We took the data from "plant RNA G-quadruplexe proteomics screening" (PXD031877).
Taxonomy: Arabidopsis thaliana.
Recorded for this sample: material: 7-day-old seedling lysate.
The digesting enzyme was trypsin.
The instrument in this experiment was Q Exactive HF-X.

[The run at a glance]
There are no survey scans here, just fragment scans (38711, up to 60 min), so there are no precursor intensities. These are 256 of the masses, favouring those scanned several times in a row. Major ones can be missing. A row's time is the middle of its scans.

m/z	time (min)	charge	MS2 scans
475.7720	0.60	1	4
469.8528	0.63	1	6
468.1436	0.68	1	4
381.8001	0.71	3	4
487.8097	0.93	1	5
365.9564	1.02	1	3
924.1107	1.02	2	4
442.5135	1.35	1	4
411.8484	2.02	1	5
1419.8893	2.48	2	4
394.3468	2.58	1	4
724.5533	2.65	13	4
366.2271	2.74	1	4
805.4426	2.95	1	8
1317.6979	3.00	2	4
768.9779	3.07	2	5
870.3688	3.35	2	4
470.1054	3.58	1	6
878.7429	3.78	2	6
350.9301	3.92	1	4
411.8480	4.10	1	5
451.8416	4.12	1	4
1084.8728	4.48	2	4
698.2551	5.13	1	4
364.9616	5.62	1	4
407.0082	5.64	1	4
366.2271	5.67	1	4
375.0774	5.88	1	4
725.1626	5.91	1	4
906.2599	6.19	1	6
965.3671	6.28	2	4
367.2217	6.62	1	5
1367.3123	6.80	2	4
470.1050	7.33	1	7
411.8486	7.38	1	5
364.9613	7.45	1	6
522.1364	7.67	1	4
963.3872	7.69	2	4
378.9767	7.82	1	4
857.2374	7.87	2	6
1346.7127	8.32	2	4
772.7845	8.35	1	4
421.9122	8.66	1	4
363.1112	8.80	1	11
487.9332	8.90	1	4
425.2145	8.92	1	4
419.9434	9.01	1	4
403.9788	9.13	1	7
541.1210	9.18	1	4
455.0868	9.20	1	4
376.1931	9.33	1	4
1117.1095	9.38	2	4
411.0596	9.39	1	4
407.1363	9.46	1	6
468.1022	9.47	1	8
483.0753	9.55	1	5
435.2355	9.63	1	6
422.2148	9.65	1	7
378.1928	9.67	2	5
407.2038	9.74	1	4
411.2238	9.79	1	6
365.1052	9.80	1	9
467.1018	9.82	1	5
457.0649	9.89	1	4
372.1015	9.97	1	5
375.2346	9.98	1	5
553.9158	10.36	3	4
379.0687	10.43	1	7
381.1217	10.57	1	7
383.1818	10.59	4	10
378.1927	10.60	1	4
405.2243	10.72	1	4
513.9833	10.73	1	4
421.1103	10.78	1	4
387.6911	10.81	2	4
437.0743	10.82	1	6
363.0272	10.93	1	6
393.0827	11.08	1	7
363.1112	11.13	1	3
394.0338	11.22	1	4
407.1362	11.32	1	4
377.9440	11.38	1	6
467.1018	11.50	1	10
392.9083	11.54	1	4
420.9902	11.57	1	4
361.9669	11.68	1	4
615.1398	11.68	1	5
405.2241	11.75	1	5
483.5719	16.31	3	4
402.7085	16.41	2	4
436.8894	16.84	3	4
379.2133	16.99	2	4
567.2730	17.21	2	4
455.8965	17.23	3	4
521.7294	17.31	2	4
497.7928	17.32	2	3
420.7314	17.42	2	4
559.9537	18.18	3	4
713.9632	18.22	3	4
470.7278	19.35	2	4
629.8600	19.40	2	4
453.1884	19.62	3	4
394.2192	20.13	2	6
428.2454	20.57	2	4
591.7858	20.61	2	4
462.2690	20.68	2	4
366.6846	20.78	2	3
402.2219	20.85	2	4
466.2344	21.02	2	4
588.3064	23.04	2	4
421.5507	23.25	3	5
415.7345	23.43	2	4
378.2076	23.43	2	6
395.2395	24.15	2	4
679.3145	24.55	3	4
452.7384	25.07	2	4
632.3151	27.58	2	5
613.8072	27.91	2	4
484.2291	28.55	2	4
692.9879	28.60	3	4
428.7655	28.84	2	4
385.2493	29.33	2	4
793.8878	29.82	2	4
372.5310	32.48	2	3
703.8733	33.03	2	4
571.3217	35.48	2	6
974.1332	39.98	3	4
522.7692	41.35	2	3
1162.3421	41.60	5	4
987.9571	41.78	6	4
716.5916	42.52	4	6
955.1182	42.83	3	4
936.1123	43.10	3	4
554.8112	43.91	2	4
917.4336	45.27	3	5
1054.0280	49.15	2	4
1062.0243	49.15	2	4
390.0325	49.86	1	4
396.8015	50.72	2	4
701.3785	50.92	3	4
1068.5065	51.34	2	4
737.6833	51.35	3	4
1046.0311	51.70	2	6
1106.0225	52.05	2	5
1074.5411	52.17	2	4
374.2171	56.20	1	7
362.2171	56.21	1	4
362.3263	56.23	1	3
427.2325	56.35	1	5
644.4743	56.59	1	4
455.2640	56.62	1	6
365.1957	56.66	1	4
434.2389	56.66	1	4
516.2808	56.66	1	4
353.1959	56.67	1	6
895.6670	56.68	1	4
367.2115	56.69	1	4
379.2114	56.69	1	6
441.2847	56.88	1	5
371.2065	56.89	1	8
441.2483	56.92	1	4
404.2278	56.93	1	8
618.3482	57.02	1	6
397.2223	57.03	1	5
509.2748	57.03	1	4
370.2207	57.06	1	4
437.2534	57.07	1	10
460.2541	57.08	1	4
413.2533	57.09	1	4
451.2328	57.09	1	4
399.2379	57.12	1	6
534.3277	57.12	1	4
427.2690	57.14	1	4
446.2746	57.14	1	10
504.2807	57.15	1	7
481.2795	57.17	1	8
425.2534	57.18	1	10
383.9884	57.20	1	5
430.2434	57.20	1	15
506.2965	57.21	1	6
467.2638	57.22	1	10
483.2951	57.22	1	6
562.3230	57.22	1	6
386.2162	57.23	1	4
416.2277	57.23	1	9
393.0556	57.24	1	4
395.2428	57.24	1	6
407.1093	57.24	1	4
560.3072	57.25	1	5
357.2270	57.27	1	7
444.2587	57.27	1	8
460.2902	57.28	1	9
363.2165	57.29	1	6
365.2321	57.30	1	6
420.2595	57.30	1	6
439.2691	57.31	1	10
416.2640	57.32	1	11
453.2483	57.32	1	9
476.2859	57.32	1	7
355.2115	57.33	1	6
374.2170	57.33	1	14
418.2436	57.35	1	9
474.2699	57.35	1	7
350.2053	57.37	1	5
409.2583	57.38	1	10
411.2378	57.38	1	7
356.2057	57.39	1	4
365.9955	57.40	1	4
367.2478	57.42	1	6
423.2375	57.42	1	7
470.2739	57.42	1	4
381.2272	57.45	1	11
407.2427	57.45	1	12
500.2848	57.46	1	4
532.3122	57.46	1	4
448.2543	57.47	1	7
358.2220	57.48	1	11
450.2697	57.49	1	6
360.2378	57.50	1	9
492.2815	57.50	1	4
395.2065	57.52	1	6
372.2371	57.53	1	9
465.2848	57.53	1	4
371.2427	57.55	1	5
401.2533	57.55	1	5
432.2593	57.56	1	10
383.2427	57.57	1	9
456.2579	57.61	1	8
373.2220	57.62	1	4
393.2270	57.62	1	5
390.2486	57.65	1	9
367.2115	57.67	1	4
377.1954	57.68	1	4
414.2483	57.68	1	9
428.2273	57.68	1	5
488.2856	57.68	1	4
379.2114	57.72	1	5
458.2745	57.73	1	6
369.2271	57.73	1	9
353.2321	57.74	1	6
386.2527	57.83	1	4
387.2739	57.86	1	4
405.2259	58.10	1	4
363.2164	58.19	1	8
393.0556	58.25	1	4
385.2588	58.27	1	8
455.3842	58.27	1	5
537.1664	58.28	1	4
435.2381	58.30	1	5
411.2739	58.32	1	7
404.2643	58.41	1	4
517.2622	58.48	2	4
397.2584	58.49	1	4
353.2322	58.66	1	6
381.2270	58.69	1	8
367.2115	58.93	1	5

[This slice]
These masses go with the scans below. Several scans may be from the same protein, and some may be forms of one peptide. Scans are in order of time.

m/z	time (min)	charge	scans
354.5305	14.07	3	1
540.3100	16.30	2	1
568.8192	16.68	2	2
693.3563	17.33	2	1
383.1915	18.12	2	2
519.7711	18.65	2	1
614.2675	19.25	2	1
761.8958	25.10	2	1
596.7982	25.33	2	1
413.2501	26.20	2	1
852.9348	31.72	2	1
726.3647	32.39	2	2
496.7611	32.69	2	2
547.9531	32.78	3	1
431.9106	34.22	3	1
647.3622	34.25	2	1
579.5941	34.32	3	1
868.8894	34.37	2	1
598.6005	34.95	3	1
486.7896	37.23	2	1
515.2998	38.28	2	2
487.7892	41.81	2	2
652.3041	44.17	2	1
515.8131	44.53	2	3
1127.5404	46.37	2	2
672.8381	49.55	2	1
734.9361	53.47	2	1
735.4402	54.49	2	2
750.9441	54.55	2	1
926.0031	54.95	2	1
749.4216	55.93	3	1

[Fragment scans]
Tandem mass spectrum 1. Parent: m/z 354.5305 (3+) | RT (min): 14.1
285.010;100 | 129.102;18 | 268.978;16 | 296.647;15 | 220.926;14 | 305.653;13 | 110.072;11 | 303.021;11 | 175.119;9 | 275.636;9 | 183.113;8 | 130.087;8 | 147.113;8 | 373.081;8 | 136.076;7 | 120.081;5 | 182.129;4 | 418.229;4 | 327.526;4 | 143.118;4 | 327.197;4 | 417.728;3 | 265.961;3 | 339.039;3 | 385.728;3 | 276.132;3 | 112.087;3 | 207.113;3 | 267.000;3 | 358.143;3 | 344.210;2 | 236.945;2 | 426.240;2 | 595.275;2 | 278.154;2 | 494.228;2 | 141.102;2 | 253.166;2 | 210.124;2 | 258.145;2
Annotation: {"immonium R-NH3": 112.09, "y1-H2O": 129.10, "y1-NH3": 130.09, "y1": 147.11, "b2-H2O": 210.12, "y6++": 344.21, "b3-NH3": 358.14, "y7-CH4SO++": 385.73, "y7++": 417.73, "y4": 418.23}
Sequence: QVM[+15.9949]IRPSSK 90%
Protein: Small ribosomal subunit protein uS8z/uS8w (RPS15AA, P42798) (or a close relative)

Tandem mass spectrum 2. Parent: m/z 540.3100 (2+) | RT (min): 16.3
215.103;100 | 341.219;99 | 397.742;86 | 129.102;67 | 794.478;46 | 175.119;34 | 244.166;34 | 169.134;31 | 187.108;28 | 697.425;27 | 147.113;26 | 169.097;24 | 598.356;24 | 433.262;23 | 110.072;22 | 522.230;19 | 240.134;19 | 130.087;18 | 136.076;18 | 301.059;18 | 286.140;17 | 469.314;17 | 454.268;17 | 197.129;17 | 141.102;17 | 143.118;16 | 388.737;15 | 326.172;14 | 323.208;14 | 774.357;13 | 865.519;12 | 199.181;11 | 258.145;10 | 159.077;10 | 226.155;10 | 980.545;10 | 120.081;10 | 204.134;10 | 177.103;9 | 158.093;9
Annotation: {"y1-H2O": 129.10, "y1-NH3": 130.09, "internal-AP-CO": 141.10, "y1": 147.11, "internal-AP": 169.10, "internal-PV-CO": 169.13, "a2": 187.11, "internal-PV": 197.13, "b2": 215.10, "y2-H2O": 226.16, "y2": 244.17, "a3": 258.15, "b3": 286.14, "y3-H2O": 323.21, "internal-PVE": 326.17, "y3": 341.22, "y7-H2O++": 388.74, "y7++": 397.74, "y8++": 433.26, "internal-PVEK": 454.27, "y4": 469.31, "y5": 598.36, "y6": 697.43, "y7": 794.48, "y8": 865.52, "y9": 980.55}
Sequence: VDAPVEKPPK 99%
Protein: Large ribosomal subunit protein eL6y (RPL6B, Q9C9C6) (or a close relative)

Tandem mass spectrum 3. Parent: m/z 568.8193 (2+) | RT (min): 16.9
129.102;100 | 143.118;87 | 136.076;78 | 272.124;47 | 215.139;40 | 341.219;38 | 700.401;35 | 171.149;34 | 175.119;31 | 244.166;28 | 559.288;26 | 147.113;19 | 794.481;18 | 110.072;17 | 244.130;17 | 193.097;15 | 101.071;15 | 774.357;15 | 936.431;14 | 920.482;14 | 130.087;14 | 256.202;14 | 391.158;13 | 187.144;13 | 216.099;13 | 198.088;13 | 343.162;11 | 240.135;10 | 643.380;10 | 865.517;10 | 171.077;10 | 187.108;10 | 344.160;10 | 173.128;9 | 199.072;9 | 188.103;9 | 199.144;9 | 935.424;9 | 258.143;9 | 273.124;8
Compared with scan 2, the neutral mass is about 57.02 Da heavier. Recurring here: scan 2's y1, y2, y3, y7 and y8. Moved by the same mass: scan 2's b2 to 272.12, b3 to 343.16.
Annotation: {"a1": 129.10, "y1-NH3": 130.09, "y1": 147.11, "a2": 244.13, "y2": 244.17, "b2": 272.12, "y3": 341.22, "b3": 343.16, "y7": 794.48, "y8": 865.52}
Sequence: [+57.0215]-VDAPVEKPPK 55% or VD[+57.0215]APVEKPPK 15%
The site of the modification is ambiguous.
Protein: Large ribosomal subunit protein eL6y (RPL6B, Q9C9C6) (or a close relative), if the peptide is right

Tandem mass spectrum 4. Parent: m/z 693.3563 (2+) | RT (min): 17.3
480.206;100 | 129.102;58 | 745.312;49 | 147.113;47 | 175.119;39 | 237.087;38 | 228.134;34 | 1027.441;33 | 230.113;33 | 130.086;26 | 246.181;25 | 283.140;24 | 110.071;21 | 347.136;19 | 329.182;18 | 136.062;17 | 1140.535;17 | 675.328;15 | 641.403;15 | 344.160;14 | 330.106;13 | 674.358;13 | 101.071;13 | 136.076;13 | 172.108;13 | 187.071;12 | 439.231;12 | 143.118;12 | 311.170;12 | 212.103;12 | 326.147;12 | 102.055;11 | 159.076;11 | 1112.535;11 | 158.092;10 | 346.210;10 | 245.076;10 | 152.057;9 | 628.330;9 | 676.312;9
Annotation: {"immonium Q": 101.07, "immonium E": 102.06, "y1-H2O": 129.10, "y1-NH3": 130.09, "y1": 147.11, "y2": 246.18, "internal-PGQ": 283.14, "y6": 641.40, "b6": 745.31, "b9": 1027.44, "a10": 1112.54, "b10": 1140.54}
Sequence: [+57.0215]-SREEGEPGQIVK 15% or SRE[+57.0215]EGEPGQIVK 5% or SREE[+57.0215]GEPGQIVK 5% or SREEGE[+57.0215]PGQIVK 5%
The site of the modification is ambiguous.
Protein: Large ribosomal subunit protein uL24c (RPL24, P92959), if the peptide is right

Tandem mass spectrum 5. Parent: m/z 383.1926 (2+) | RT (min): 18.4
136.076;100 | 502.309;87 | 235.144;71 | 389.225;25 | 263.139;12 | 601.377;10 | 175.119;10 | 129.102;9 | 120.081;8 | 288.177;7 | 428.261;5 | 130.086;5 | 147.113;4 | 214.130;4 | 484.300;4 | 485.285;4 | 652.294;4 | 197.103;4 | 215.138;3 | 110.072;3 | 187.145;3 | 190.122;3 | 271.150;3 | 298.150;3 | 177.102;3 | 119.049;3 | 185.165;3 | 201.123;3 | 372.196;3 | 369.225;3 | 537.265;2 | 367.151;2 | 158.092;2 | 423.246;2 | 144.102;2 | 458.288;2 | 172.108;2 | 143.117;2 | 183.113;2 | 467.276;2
Annotation: {"immonium F": 120.08, "y1-H2O": 129.10, "y1-NH3": 130.09, "y1": 147.11, "a2": 201.12, "y5": 537.27, "y6": 652.29}
Sequence: IDDFAGK 90%
Protein: F1L3.20 (Q9LNQ5)

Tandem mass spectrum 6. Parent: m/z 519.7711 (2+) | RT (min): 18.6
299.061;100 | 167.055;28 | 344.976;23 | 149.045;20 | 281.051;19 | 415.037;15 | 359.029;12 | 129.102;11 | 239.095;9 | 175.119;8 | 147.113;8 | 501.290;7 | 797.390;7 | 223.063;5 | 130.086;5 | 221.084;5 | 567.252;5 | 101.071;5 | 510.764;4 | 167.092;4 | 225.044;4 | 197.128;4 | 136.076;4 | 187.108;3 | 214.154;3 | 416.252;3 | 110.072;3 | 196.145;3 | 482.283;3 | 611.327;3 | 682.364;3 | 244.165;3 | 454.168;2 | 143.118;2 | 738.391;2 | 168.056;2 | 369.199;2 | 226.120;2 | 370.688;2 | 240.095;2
Annotation: {"a1": 101.07, "immonium H": 110.07, "y1": 175.12, "a2": 214.15, "y2": 369.20, "y3": 482.28, "prec-H2O++": 510.76, "y4": 611.33, "y5": 682.36, "y6": 797.39}
Sequence: QLDAEIH[+57.0215]R 40%
Protein: Large ribosomal subunit protein uL18z (RPL5A, Q8LBI1) (or a close relative), if the peptide is right

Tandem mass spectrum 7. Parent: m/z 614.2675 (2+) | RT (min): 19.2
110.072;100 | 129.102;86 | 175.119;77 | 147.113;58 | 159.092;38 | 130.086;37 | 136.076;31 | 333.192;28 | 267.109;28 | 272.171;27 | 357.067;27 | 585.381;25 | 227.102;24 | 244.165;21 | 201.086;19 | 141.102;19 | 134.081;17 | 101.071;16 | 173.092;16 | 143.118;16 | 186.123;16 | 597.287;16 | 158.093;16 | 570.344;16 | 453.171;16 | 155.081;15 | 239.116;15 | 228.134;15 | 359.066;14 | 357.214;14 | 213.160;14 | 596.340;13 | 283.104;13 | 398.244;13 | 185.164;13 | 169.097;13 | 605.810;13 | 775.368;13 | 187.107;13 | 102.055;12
Annotation: {"immonium E": 102.06, "immonium H": 110.07, "y1-H2O": 129.10, "y1-NH3": 130.09, "y1": 147.11, "immonium W": 159.09, "a2": 239.12, "b2": 267.11, "y2": 333.19, "b4": 453.17, "y6": 775.37}
Sequence: HEDAPESEWK 90%
Protein: Probable pectate lyase 18 (At4g24780, Q9C5M8)

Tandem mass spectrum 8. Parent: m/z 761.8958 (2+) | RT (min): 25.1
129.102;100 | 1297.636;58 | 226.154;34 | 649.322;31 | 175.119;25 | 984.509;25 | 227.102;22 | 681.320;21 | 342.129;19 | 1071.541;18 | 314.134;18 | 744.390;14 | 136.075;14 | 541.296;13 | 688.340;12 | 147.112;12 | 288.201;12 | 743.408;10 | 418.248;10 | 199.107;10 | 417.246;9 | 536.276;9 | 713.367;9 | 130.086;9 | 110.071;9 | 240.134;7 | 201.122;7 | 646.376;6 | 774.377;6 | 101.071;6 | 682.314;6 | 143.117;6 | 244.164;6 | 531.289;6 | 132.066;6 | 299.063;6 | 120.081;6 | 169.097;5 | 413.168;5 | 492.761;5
Annotation: {"y1": 175.12, "internal-PE-CO": 199.11, "b2": 226.15, "internal-PE": 227.10, "y2": 288.20, "internal-PES": 314.13, "y3": 417.25, "y8++": 492.76, "y4": 531.29, "y9++": 536.28, "y11++": 649.32, "y12++": 713.37, "y6": 774.38, "y8": 984.51, "y9": 1071.54, "y11": 1297.64}
Sequence: PKPESPINENEIR 99%
Protein: F17A9.19 protein (F17A9.19, Q9M8Z6)

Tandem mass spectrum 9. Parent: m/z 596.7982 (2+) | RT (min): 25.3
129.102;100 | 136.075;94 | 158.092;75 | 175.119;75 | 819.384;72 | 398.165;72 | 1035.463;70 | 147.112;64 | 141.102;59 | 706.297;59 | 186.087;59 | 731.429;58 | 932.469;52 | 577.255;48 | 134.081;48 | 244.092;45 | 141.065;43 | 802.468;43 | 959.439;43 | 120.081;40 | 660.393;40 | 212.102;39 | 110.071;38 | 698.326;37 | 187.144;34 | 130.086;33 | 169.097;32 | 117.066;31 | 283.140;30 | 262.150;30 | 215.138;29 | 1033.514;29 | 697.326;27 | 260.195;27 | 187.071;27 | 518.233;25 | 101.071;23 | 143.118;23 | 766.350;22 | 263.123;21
Annotation: {"a2": 101.07, "y1-H2O": 129.10, "y1-NH3": 130.09, "y1": 147.11, "b3": 244.09, "y2": 260.20, "b5-CH4SO": 398.17, "y6": 660.39, "y7": 731.43, "y8": 802.47, "y9-NH3": 932.47}
Sequence: AGDM[+15.9949]AAATEVLK 99%
Protein: Large ribosomal subunit protein mL102 (rPPR5) (At2g37230, Q9ZUU3)

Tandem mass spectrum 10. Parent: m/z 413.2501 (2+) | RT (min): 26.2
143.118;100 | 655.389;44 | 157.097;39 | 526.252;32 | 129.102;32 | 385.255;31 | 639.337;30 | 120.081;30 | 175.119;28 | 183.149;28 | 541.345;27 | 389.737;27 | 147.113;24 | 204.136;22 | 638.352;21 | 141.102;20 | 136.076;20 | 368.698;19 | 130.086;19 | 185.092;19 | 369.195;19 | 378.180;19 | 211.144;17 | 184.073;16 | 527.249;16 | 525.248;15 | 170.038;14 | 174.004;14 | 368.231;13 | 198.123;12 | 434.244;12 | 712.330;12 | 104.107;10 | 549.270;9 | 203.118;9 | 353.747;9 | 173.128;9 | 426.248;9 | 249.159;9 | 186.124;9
Annotation: {"a1": 143.12, "y1": 175.12, "y3-NH3": 368.23, "y3": 385.26, "y5": 541.35, "y6-NH3": 638.35, "y6": 655.39}
Sequence: [+57.0215]-INGVPLR 90%
Protein: Large ribosomal subunit protein eL6y (RPL6B, Q9C9C6) (or a close relative)

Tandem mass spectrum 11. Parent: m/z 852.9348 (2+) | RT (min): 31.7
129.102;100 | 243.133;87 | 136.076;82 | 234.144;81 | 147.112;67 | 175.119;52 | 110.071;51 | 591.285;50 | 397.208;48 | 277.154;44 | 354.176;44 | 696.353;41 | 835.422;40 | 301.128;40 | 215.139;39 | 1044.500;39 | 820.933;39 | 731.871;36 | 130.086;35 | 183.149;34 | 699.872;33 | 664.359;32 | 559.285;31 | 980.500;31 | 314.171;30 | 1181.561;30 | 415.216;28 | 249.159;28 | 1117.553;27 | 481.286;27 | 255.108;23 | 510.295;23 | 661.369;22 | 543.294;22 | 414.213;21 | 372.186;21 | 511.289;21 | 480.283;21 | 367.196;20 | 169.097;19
Annotation: {"immonium H": 110.07, "y1-H2O": 129.10, "y1-NH3": 130.09, "immonium Y": 136.08, "y1": 147.11, "internal-AP": 169.10, "a2": 215.14, "y2": 234.14, "b2": 243.13, "internal-LY-CO": 249.16, "internal-LY": 277.15, "b3": 314.17, "y3": 397.21, "y4": 510.30, "y10-CH4SO++": 559.29, "y10++": 591.29, "b6": 661.37, "y12++": 696.35, "y13-CH4SO++": 699.87, "y13++": 731.87, "prec-CH4SO++": 820.93, "b8": 835.42, "y9-CH4SO": 980.50, "y9": 1044.50, "y10": 1181.56}
Sequence: IEAPIHSSNVM[+15.9949]LYSK 99%
Protein: Large ribosomal subunit protein uL24c (RPL24, P92959)

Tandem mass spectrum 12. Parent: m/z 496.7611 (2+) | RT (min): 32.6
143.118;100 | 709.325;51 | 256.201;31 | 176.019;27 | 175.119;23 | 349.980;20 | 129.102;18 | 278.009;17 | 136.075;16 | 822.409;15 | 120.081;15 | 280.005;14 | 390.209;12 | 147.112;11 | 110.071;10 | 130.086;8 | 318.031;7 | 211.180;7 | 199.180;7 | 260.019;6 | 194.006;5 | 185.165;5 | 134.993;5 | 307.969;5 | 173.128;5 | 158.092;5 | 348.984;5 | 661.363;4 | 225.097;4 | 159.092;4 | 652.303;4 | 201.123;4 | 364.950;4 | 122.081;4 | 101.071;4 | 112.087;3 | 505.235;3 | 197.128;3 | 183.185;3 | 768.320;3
Annotation: {"immonium R-NH3": 112.09, "immonium F": 120.08, "a1": 143.12, "y1-NH3": 158.09, "y1": 175.12, "a2": 256.20, "y3": 390.21, "y4": 505.24, "y5": 652.30, "y6": 709.33, "y7": 822.41}
Sequence: [+57.0215]-IIGFDNTR 90%
Protein: Ribulose bisphosphate carboxylase small subunit 2B, chloroplastic (RBCS-2B, P10797) (or a close relative)

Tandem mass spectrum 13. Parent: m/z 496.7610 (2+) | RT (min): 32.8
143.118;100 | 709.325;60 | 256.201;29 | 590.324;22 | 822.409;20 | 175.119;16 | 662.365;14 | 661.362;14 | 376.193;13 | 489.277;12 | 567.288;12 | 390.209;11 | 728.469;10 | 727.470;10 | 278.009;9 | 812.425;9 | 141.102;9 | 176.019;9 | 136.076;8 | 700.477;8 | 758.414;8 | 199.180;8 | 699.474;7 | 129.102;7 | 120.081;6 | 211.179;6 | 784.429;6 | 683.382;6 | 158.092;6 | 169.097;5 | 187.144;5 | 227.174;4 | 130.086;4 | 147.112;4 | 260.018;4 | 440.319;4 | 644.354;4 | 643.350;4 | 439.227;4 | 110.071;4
The same precursor as scan 12 and at about the same time. Shared peaks include that scan's y1, y3, y6 and y7.
Annotation: {"immonium F": 120.08, "a1": 143.12, "y1-NH3": 158.09, "y1": 175.12, "a2": 256.20, "y3": 390.21, "y6": 709.33, "y7": 822.41}
Sequence: [+57.0215]-IIGFDNTR 75%
Protein: Ribulose bisphosphate carboxylase small subunit 2B, chloroplastic (RBCS-2B, P10797) (or a close relative), if the peptide is right

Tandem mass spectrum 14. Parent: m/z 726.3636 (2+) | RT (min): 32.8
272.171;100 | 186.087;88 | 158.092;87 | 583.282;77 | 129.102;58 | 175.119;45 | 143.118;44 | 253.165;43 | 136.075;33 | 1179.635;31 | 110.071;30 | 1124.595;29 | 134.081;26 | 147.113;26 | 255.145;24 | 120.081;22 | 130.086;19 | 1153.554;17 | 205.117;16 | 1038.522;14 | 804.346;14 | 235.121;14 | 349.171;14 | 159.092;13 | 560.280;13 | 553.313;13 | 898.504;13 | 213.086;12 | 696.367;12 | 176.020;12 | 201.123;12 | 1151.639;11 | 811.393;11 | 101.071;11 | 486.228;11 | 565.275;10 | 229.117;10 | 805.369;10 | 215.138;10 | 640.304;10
Annotation: {"immonium H": 110.07, "y1-H2O": 129.10, "y1-NH3": 130.09, "y1": 147.11, "a2": 158.09, "b2": 186.09, "y3": 349.17, "y4": 486.23, "y5-H2O": 565.28, "y5": 583.28, "y6": 696.37, "y7": 811.39, "y10": 1038.52, "y11": 1153.55}
Sequence: [+57.0215]-GALDGGLDIPHSDK 70%
Protein: Large ribosomal subunit protein uL18z (RPL5A, Q8LBI1) (or a close relative), if the peptide is right

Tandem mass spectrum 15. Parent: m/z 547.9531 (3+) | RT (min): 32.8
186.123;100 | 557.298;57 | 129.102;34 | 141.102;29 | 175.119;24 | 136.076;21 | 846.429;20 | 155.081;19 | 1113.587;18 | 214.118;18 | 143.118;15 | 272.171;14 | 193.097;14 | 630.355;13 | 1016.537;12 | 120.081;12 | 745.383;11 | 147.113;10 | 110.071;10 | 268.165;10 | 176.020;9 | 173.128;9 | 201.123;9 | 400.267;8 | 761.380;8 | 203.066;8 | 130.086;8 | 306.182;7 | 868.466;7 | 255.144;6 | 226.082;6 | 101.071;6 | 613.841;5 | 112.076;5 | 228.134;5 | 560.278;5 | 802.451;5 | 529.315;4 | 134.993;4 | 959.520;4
Annotation: {"internal-PG": 155.08, "y1": 175.12, "a2": 186.12, "internal-SD": 203.07, "b2": 214.12, "y2-NH3": 255.14, "internal-LPG": 268.17, "y2": 272.17, "y3": 400.27, "y10++": 557.30, "y11++": 613.84, "y5": 630.36, "y6": 745.38, "y7": 846.43, "y8": 959.52, "y9": 1016.54, "y10": 1113.59}
Sequence: [+57.0215]-GVSDLPGLTDTEKPR 70%
Protein: Small ribosomal subunit protein eS6y (RPS6B, P51430), if the peptide is right

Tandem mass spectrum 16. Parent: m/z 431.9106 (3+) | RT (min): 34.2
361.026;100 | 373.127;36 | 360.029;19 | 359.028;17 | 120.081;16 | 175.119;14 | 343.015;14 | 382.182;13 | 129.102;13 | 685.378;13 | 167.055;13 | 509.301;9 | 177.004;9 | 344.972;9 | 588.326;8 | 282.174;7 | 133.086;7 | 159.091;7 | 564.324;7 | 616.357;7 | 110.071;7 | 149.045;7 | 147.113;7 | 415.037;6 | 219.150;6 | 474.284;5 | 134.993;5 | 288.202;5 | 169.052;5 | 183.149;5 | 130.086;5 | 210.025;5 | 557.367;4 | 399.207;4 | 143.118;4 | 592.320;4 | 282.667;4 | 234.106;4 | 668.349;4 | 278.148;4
Annotation: {"immonium W": 159.09, "y1": 175.12, "y2": 288.20, "b3-NH3": 382.18, "b3": 399.21, "y3": 474.28, "y4": 588.33, "b5-NH3": 592.32, "y5-NH3": 668.35, "y5": 685.38}
Sequence: QNRPIPNWIR 99%
Protein: Large ribosomal subunit protein eL39y (RPL39B, Q8L8W6)

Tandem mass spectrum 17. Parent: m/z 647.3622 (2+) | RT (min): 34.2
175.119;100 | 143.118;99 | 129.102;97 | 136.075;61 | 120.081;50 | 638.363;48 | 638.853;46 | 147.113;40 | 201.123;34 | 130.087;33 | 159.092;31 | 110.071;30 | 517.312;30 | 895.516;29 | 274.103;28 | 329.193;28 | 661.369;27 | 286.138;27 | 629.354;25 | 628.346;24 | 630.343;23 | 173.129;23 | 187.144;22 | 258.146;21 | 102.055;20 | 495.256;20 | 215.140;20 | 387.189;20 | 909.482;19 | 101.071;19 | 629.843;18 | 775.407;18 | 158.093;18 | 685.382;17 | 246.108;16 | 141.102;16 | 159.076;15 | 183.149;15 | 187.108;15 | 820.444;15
Annotation: {"a1": 101.07, "y1-NH3": 158.09, "immonium W": 159.09, "y1": 175.12, "b8-NH3++": 495.26, "prec-H2O++": 638.36, "prec-NH3++": 638.85, "y5": 685.38, "b7": 820.44, "y7": 895.52}
Sequence: QNRPIPNWIR 90%
Protein: Large ribosomal subunit protein eL39y (RPL39B, Q8L8W6)

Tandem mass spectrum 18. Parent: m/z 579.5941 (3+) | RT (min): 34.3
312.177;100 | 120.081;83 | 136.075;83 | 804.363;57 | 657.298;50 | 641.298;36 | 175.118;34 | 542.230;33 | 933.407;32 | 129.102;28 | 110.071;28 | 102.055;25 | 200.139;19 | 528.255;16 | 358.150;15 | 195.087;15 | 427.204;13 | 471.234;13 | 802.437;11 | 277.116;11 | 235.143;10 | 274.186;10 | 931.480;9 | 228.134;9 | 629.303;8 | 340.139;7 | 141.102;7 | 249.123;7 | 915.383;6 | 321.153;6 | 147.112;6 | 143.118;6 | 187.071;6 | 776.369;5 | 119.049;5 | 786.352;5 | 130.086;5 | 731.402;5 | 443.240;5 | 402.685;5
Annotation: {"immonium E": 102.06, "immonium H": 110.07, "immonium F": 120.08, "immonium Y": 136.08, "y1": 175.12, "internal-GE": 187.07, "b2": 195.09, "internal-EF-CO": 249.12, "internal-EF": 277.12, "y2": 312.18, "y5++": 321.15, "b3-H2O": 340.14, "b3": 358.15, "b7++": 402.69, "y3": 427.20, "a4": 443.24, "b4": 471.23, "b5": 528.26, "y4": 542.23, "a6": 629.30, "y5": 641.30, "b6": 657.30, "a7": 776.37, "b7-H2O": 786.35, "b7": 804.36, "b8": 933.41}
Sequence: HGYIGEFEYVDDHR 99%
Protein: Small ribosomal subunit protein uS8z/uS8w (RPS15AA, P42798) (or a close relative)

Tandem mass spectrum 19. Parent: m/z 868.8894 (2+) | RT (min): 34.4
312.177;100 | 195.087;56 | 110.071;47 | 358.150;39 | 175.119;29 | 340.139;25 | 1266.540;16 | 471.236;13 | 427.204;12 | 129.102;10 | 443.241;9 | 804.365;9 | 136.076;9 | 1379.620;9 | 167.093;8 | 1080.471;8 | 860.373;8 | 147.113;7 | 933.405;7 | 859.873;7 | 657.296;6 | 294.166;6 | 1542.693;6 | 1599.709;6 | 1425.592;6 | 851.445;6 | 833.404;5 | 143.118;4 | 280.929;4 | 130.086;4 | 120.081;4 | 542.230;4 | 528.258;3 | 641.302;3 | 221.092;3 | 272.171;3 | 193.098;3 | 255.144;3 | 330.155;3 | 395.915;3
The same neutral mass as scan 18, at another charge and at about the same time. Shared peaks include scan 18's b6, b7, b8, y1, y2, y3, y4 and y5.
Annotation: {"immonium H": 110.07, "immonium F": 120.08, "immonium Y": 136.08, "a2": 167.09, "y1": 175.12, "internal-GY-CO": 193.10, "b2": 195.09, "internal-GY": 221.09, "y2-H2O": 294.17, "y2": 312.18, "a3": 330.16, "b3-H2O": 340.14, "b3": 358.15, "y3": 427.20, "a4": 443.24, "b4": 471.24, "b5": 528.26, "y4": 542.23, "y5": 641.30, "b6": 657.30, "b7": 804.37, "prec-H2O++": 859.87, "prec-NH3++": 860.37, "b8": 933.41, "y8": 1080.47, "y10": 1266.54, "y11": 1379.62, "b12": 1425.59, "y12": 1542.69, "y13": 1599.71}
Sequence: HGYIGEFEYVDDHR 99%
Protein: Small ribosomal subunit protein uS8z/uS8w (RPS15AA, P42798) (or a close relative)

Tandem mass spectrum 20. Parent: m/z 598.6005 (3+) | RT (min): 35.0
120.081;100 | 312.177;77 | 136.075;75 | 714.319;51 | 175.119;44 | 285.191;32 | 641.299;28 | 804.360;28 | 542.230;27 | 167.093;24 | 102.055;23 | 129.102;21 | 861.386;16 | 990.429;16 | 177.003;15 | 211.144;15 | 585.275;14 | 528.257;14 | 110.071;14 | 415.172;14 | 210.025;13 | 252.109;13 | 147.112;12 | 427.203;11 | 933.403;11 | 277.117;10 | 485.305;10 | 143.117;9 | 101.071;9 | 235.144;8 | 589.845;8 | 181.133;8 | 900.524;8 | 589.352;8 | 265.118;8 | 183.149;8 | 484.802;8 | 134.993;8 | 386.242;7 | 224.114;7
Annotation: {"immonium E": 102.06, "immonium H": 110.07, "immonium F": 120.08, "immonium Y": 136.08, "a1": 167.09, "y1": 175.12, "a2": 224.11, "b2": 252.11, "internal-EF": 277.12, "y2": 312.18, "b3": 415.17, "y3": 427.20, "b4": 528.26, "y4": 542.23, "b5": 585.28, "y5": 641.30, "b6": 714.32, "y6": 804.36, "b7": 861.39, "y7": 933.40, "b8": 990.43}
Sequence: [+57.0215]-HGYIGEFEYVDDHR 40% or H[+57.0215]GYIGEFEYVDDHR 30%
The site of the modification is ambiguous.
Protein: Small ribosomal subunit protein uS8z/uS8w (RPS15AA, P42798) (or a close relative), if the peptide is right

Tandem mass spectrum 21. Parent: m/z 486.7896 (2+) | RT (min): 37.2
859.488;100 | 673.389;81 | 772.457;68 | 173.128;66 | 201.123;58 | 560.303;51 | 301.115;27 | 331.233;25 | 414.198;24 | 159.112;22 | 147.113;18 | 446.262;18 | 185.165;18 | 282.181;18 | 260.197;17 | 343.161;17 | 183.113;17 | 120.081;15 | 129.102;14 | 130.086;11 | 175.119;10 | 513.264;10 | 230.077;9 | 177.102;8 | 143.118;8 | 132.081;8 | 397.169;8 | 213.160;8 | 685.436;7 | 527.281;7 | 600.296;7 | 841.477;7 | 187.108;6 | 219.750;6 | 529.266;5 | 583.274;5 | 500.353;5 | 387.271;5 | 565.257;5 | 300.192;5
Annotation: {"y1-H2O": 129.10, "y1-NH3": 130.09, "y1": 147.11, "internal-SV-CO": 159.11, "a2": 173.13, "b2-H2O": 183.11, "internal-VL-CO": 185.17, "internal-SV": 187.11, "b2": 201.12, "internal-VL": 213.16, "internal-ND": 230.08, "y2": 260.20, "b3-H2O": 282.18, "b3": 300.19, "internal-NDA": 301.12, "y3": 331.23, "internal-LND": 343.16, "internal-LNDA": 414.20, "y4": 446.26, "y5": 560.30, "y6": 673.39, "y7": 772.46, "y8-H2O": 841.48, "y8": 859.49}
Sequence: ISVLNDALK 99%
Protein: Small ribosomal subunit protein uS8z/uS8w (RPS15AA, P42798)

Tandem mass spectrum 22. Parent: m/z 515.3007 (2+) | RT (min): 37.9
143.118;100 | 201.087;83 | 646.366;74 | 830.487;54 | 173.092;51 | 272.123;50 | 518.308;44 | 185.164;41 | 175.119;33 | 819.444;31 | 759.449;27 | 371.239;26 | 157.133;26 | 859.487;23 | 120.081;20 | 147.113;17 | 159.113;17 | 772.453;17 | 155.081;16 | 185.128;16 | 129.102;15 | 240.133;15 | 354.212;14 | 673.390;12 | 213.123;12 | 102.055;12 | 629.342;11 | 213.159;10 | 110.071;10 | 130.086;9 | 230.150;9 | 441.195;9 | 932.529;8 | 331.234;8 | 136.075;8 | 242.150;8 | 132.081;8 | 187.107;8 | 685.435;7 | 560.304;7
Against scan 21, this peptide measures about 57.02 Da heavier. Recurring here: that scan's y1, y3, y5, y6, y7 and y8.
Annotation: {"y1-H2O": 129.10, "y1-NH3": 130.09, "a1": 143.12, "y1": 147.11, "a2": 230.15, "b2-H2O": 240.13, "y3": 331.23, "y5": 560.30, "y6": 673.39, "y7": 772.45, "y8": 859.49}
Sequence: [+57.0215]-ISVLNDALK 75%
Protein: Small ribosomal subunit protein uS8z/uS8w (RPS15AA, P42798), if the peptide is right

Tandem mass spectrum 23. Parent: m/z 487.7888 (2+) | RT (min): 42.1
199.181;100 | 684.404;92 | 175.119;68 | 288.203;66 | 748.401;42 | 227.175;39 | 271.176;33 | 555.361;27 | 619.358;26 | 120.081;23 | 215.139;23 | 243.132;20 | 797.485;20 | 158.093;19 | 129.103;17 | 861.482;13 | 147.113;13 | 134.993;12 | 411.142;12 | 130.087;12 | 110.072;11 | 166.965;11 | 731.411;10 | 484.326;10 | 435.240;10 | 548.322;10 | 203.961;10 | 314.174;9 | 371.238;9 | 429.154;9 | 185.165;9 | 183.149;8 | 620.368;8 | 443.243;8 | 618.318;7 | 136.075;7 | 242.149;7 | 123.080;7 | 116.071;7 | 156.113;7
Annotation: {"y1-NH3": 158.09, "y1": 175.12, "a2": 199.18, "b2": 227.18, "y3-CH4SO": 371.24, "y3": 435.24, "y4-CH4SO": 484.33, "y4": 548.32, "y5-CH4SO": 555.36, "y5": 619.36, "y6-CH4SO": 684.40, "y6": 748.40, "y7-CH4SO": 797.49, "y7": 861.48}
Sequence: ILEALLM[+15.9949]R 98%
Protein: Large ribosomal subunit protein mL102 (rPPR5) (At2g37230, Q9ZUU3)

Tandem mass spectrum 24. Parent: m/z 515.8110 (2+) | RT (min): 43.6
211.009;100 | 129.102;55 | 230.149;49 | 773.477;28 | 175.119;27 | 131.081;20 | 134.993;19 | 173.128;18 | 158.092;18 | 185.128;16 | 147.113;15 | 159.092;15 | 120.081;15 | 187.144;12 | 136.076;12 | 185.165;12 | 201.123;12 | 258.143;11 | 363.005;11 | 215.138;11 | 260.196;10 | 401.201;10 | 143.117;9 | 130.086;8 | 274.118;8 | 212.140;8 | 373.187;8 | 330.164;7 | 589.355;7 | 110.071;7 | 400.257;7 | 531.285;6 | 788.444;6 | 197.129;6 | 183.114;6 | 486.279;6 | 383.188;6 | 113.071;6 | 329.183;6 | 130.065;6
Annotation: {"y1-H2O": 129.10, "y1-NH3": 130.09, "a1": 131.08, "y1": 147.11, "a2": 230.15, "b2": 258.14, "y2": 260.20, "b3": 329.18, "internal-ISE": 330.16, "internal-AISE": 401.20, "y5": 589.36, "y7": 773.48}
Sequence: [+57.0215]-TVAISEILK 70%
Protein: F17A9.19 protein (F17A9.19, Q9M8Z6), if the peptide is right

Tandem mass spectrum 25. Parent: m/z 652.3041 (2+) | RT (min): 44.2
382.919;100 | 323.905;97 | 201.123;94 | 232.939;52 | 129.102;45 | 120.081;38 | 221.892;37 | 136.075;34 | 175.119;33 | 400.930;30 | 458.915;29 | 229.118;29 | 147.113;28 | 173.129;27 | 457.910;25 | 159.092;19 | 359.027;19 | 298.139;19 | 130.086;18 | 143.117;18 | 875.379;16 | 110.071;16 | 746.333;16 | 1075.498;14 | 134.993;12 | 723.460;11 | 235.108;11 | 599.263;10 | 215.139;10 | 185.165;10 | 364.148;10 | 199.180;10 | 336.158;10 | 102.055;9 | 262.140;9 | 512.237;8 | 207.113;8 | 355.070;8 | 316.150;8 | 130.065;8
Annotation: {"immonium E": 102.06, "immonium F": 120.08, "y1-H2O": 129.10, "y1-NH3": 130.09, "immonium Y": 136.08, "y1": 147.11, "a2": 201.12, "b2": 229.12, "y2": 262.14, "b3-H2O": 298.14, "b3": 316.15, "internal-EFS": 364.15, "y4": 512.24, "y5": 599.26, "y6": 746.33, "y7": 875.38, "y9": 1075.50}
Sequence: DLSLEFSSYDK 99%
Protein: Large ribosomal subunit protein mL102 (rPPR5) (At2g37230, Q9ZUU3)

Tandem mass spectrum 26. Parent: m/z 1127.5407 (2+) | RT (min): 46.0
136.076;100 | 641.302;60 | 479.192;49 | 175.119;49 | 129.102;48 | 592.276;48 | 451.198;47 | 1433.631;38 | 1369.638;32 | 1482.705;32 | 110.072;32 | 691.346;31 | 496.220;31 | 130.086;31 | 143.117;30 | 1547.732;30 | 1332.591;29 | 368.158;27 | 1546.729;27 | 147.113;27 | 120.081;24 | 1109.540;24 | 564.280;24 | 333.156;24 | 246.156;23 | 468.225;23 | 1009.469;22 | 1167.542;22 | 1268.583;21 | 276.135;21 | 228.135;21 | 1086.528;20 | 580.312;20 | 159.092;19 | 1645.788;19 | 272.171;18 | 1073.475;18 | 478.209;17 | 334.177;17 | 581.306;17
Annotation: {"immonium H": 110.07, "immonium F": 120.08, "immonium Y": 136.08, "y1": 175.12, "y2": 246.16, "b2": 276.14, "b3": 333.16, "internal-GYI": 334.18, "a4": 468.23, "b4-H2O": 478.21, "b4-NH3": 479.19, "b4": 496.22, "b5-NH3": 592.28, "y5": 641.30, "b6-NH3": 691.35, "y9-CH4SO": 1009.47, "y9": 1073.48, "y11-CH4SO": 1167.54, "y12-CH4SO": 1268.58, "y12": 1332.59, "y13-CH4SO": 1369.64, "y13": 1433.63, "y14": 1546.73, "y14 isotope": 1547.73, "y15": 1645.79}
Sequence: QFGYIVLTTSAGIM[+15.9949]DHEEAR 99%
Protein: Small ribosomal subunit protein uS8z/uS8w (RPS15AA, P42798) (or a close relative)

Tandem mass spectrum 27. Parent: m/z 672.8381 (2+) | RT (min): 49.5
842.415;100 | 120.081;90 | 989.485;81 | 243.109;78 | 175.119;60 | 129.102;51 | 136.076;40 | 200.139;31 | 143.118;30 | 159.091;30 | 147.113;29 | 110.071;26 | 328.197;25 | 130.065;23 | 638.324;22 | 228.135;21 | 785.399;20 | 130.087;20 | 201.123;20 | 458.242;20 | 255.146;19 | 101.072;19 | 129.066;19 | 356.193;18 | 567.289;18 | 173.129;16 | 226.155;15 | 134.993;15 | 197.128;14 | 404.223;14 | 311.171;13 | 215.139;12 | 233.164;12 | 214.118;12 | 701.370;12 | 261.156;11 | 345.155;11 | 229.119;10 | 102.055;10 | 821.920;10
Annotation: {"a2": 101.07, "immonium F": 120.08, "b2": 129.07, "immonium Y": 136.08, "y1": 175.12, "internal-NL-CO": 200.14, "internal-NL": 228.14, "b3": 243.11, "a4": 328.20, "b4": 356.19, "y4": 404.22, "y5": 567.29, "y6": 638.32, "y7": 785.40, "y8": 842.42, "y9": 989.49}
Sequence: GANLFGFAYGTAR 99%
Protein: Subtilisin-like protease SBT1.3 (SBT1.3, Q9FLI4)

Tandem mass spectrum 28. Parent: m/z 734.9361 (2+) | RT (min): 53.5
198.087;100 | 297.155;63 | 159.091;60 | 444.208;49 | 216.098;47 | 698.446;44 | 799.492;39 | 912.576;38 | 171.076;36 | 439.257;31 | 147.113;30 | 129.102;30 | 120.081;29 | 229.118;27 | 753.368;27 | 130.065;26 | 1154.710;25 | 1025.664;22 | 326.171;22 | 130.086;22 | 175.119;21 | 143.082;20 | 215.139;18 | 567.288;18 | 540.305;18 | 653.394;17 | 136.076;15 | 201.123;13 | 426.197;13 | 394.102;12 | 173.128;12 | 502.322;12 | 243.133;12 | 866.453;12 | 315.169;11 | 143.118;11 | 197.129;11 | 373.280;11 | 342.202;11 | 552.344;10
Annotation: {"y1-H2O": 129.10, "y1-NH3": 130.09, "y1": 147.11, "internal-TV-CO": 173.13, "internal-PV": 197.13, "b2-H2O": 198.09, "internal-TV": 201.12, "internal-IT": 215.14, "b2": 216.10, "internal-VE": 229.12, "internal-EI": 243.13, "b3-H2O": 297.16, "b3": 315.17, "internal-PVE": 326.17, "internal-VEI": 342.20, "y3": 373.28, "b4-H2O": 426.20, "internal-PVEL": 439.26, "b4": 444.21, "y4": 502.32, "y6": 698.45, "y7": 799.49, "y8": 912.58, "y9": 1025.66, "y10": 1154.71}
Sequence: [+57.0215]-GTVEIITPVELIK 65%
Protein: Large ribosomal subunit protein uL10z (RPP0A, O04204) (or a close relative), if the peptide is right

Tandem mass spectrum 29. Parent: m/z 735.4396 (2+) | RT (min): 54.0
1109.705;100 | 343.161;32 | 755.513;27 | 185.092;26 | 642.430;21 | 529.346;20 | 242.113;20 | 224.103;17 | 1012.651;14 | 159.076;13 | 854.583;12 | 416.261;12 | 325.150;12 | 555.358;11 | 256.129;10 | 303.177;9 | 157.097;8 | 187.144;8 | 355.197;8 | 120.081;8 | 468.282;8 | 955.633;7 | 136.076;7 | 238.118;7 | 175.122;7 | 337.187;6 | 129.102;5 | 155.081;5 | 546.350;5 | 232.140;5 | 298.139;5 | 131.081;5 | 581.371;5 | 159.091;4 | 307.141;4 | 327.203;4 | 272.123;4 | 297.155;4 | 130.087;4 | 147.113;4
Annotation: {"a2": 131.08, "internal-PG": 155.08, "b2": 159.08, "y1": 175.12, "y2": 232.14, "internal-TPG-H2O": 238.12, "b3-H2O": 242.11, "internal-TPG": 256.13, "y3": 303.18, "b4-H2O": 343.16, "internal-PGTV": 355.20, "y4": 416.26, "internal-PGTVL": 468.28, "y5": 529.35, "y11-H2O++": 546.35, "y11++": 555.36, "y6": 642.43, "y7": 755.51, "y8": 854.58, "y9": 955.63, "y10": 1012.65, "y11": 1109.71}
Sequence: ASTTPGTVLIILAGR 99%
Protein: a variant or close relative of Large ribosomal subunit protein eL6y (RPL6B, Q9C9C6)

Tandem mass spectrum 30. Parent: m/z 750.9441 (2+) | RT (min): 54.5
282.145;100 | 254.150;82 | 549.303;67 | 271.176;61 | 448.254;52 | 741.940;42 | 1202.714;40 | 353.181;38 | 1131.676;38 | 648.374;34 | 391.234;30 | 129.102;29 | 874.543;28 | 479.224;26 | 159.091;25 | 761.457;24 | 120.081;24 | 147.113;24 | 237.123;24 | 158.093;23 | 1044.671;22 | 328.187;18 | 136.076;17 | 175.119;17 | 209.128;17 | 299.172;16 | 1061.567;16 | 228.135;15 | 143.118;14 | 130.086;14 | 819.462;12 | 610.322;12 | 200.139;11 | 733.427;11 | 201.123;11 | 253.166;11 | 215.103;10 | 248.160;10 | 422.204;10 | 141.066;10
Annotation: {"immonium F": 120.08, "y1-H2O": 129.10, "y1-NH3": 130.09, "y1": 147.11, "a1": 158.09, "internal-VT": 201.12, "a2": 271.18, "b2-NH3": 282.15, "b2": 299.17, "b3-NH3": 353.18, "y3": 391.23, "y4": 448.25, "y5": 549.30, "b6-NH3": 610.32, "y6": 648.37, "prec-H2O++": 741.94, "y7": 761.46, "y8": 874.54, "y11": 1131.68, "y12": 1202.71}
Sequence: [+57.0215]-QLASGLLLVTGPFK 35%
Protein: Large ribosomal subunit protein eL6y (RPL6B, Q9C9C6) (or a close relative), if the peptide is right

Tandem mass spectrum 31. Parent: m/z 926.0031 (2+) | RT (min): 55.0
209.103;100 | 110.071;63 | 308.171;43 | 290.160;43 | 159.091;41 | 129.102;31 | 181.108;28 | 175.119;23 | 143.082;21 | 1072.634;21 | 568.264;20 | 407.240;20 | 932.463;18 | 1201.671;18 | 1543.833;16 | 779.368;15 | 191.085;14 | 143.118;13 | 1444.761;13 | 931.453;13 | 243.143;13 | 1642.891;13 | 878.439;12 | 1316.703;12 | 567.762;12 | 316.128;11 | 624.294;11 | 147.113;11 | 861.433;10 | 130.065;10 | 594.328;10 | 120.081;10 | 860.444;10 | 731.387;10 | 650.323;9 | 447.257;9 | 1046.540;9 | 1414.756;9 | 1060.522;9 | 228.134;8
Annotation: {"immonium H": 110.07, "immonium F": 120.08, "immonium W": 159.09, "y1": 175.12, "a2": 181.11, "b2": 209.10, "internal-VQ": 228.13, "b3-H2O": 290.16, "b3": 308.17, "b4": 407.24, "b6": 650.32, "b7": 779.37, "y8": 1072.63, "y9": 1201.67, "y10": 1316.70, "y11": 1444.76, "y12": 1543.83, "y13": 1642.89}
Sequence: HAVVQDEPLWIIFQR 99%
Protein: Probable pectate lyase 18 (At4g24780, Q9C5M8)
Probably mixed in: SMGGKEDLIWELLNQAQEHFGKDK, 3+, precursor 925.13. Ions: y1 147.11, y4 447.26, y5 594.33, y6 731.39, b9 931.45

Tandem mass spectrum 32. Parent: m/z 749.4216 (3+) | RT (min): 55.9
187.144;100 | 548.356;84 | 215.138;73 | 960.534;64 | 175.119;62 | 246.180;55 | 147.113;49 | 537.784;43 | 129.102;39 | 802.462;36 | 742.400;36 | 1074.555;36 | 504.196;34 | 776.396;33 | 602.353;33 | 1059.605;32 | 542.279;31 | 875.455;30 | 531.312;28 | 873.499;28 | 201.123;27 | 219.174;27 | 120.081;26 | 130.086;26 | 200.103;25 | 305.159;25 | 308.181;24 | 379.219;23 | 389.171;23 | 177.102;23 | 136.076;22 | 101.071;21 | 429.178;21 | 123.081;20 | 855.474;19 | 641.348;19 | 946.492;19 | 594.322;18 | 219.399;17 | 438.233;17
Annotation: {"immonium Q": 101.07, "immonium F": 120.08, "y1-H2O": 129.10, "y1-NH3": 130.09, "y1": 147.11, "a1": 177.10, "internal-AQ": 200.10, "internal-SI": 201.12, "y2": 246.18, "b7++": 438.23, "y5": 531.31, "b9++": 537.78, "b10++": 594.32, "y6": 602.35, "b6": 776.40, "y8": 802.46, "y9": 873.50, "b7": 875.46, "b8": 946.49, "y10": 960.53, "y11": 1059.61, "b9": 1074.56}
Sequence: [+57.0215]-FTNKDIVAQIVSASIAGDIVK 35% or FTNK[+57.0215]DIVAQIVSASIAGDIVK 15% or FTNKD[+57.0215]IVAQIVSASIAGDIVK 10%
The site of the modification is ambiguous.
Protein: Large ribosomal subunit protein uL18z (RPL5A, Q8LBI1) (or a close relative), if the peptide is right

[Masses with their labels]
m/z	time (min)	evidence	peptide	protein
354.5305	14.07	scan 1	QVM[+15.9949]IRPSSK	RPS15AA (or a close relative)
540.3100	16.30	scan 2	VDAPVEKPPK	RPL6B (or a close relative)
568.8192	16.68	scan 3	[+57.0215]-VDAPVEKPPK (uncertain)	RPL6B (or a close relative), if the peptide is right
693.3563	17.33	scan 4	[+57.0215]-SREEGEPGQIVK (only a guess)	RPL24, if the peptide is right
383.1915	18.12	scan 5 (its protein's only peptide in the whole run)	IDDFAGK	F1L3.20 (Q9LNQ5) (rests on one peptide)
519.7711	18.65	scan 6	QLDAEIH[+57.0215]R (only a guess)	RPL5A (or a close relative), if the peptide is right
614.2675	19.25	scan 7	HEDAPESEWK	At4g24780
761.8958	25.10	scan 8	PKPESPINENEIR	F17A9.19
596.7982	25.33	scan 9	AGDM[+15.9949]AAATEVLK	At2g37230
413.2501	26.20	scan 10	[+57.0215]-INGVPLR	RPL6B (or a close relative)
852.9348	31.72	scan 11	IEAPIHSSNVM[+15.9949]LYSK	RPL24
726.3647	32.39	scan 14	[+57.0215]-GALDGGLDIPHSDK (uncertain)	RPL5A (or a close relative), if the peptide is right
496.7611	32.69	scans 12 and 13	[+57.0215]-IIGFDNTR	RBCS-2B (or a close relative)
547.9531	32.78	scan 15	[+57.0215]-GVSDLPGLTDTEKPR (uncertain)	RPS6B, if the peptide is right
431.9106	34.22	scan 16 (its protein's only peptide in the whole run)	QNRPIPNWIR	RPL39B (rests on one peptide)
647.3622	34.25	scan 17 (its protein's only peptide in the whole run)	QNRPIPNWIR	RPL39B (rests on one peptide)
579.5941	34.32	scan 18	HGYIGEFEYVDDHR	RPS15AA (or a close relative)
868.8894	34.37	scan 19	HGYIGEFEYVDDHR	RPS15AA (or a close relative)
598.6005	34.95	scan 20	[+57.0215]-HGYIGEFEYVDDHR (only a guess)	RPS15AA (or a close relative), if the peptide is right
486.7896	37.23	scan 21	ISVLNDALK	RPS15AA
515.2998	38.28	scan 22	[+57.0215]-ISVLNDALK (uncertain)	RPS15AA, if the peptide is right
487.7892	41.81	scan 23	ILEALLM[+15.9949]R	At2g37230
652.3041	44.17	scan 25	DLSLEFSSYDK	At2g37230
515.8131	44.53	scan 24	[+57.0215]-TVAISEILK (uncertain)	F17A9.19, if the peptide is right
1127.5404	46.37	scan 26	QFGYIVLTTSAGIM[+15.9949]DHEEAR	RPS15AA (or a close relative)
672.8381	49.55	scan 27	GANLFGFAYGTAR	SBT1.3
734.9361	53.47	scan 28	[+57.0215]-GTVEIITPVELIK (uncertain)	RPP0A (or a close relative), if the peptide is right
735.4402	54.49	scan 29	ASTTPGTVLIILAGR	a variant or close relative of RPL6B
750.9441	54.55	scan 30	[+57.0215]-QLASGLLLVTGPFK (only a guess)	RPL6B (or a close relative), if the peptide is right
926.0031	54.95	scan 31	HAVVQDEPLWIIFQR	At4g24780
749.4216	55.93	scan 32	[+57.0215]-FTNKDIVAQIVSASIAGDIVK (only a guess)	RPL5A (or a close relative), if the peptide is right

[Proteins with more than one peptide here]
- Scans 1, 18, 19, 21 and 26: 4 peptides of Small ribosomal subunit protein uS8z/uS8w (RPS15AA, P42798). These scans cover residues 4-12, 24-32, 44-57 and 98-117 of its 130 residues. 3 of the peptides could also come from a close relative. Scans 20 and 22 may belong here too.
- Scans 2, 10 and 29: 3 peptides of Large ribosomal subunit protein eL6y (RPL6B, Q9C9C6) or of its close relatives. Scans 3 and 30 may belong here too.
- Scans 7 and 31: 2 peptides of Probable pectate lyase 18 (At4g24780, Q9C5M8). These scans cover residues 119-133 and 339-348 of its 408 residues.
- Scans 9, 23 and 25: 3 peptides of Large ribosomal subunit protein mL102 (rPPR5) (At2g37230, Q9ZUU3). These scans cover residues 409-420, 621-628 and 677-687 of its 757 residues.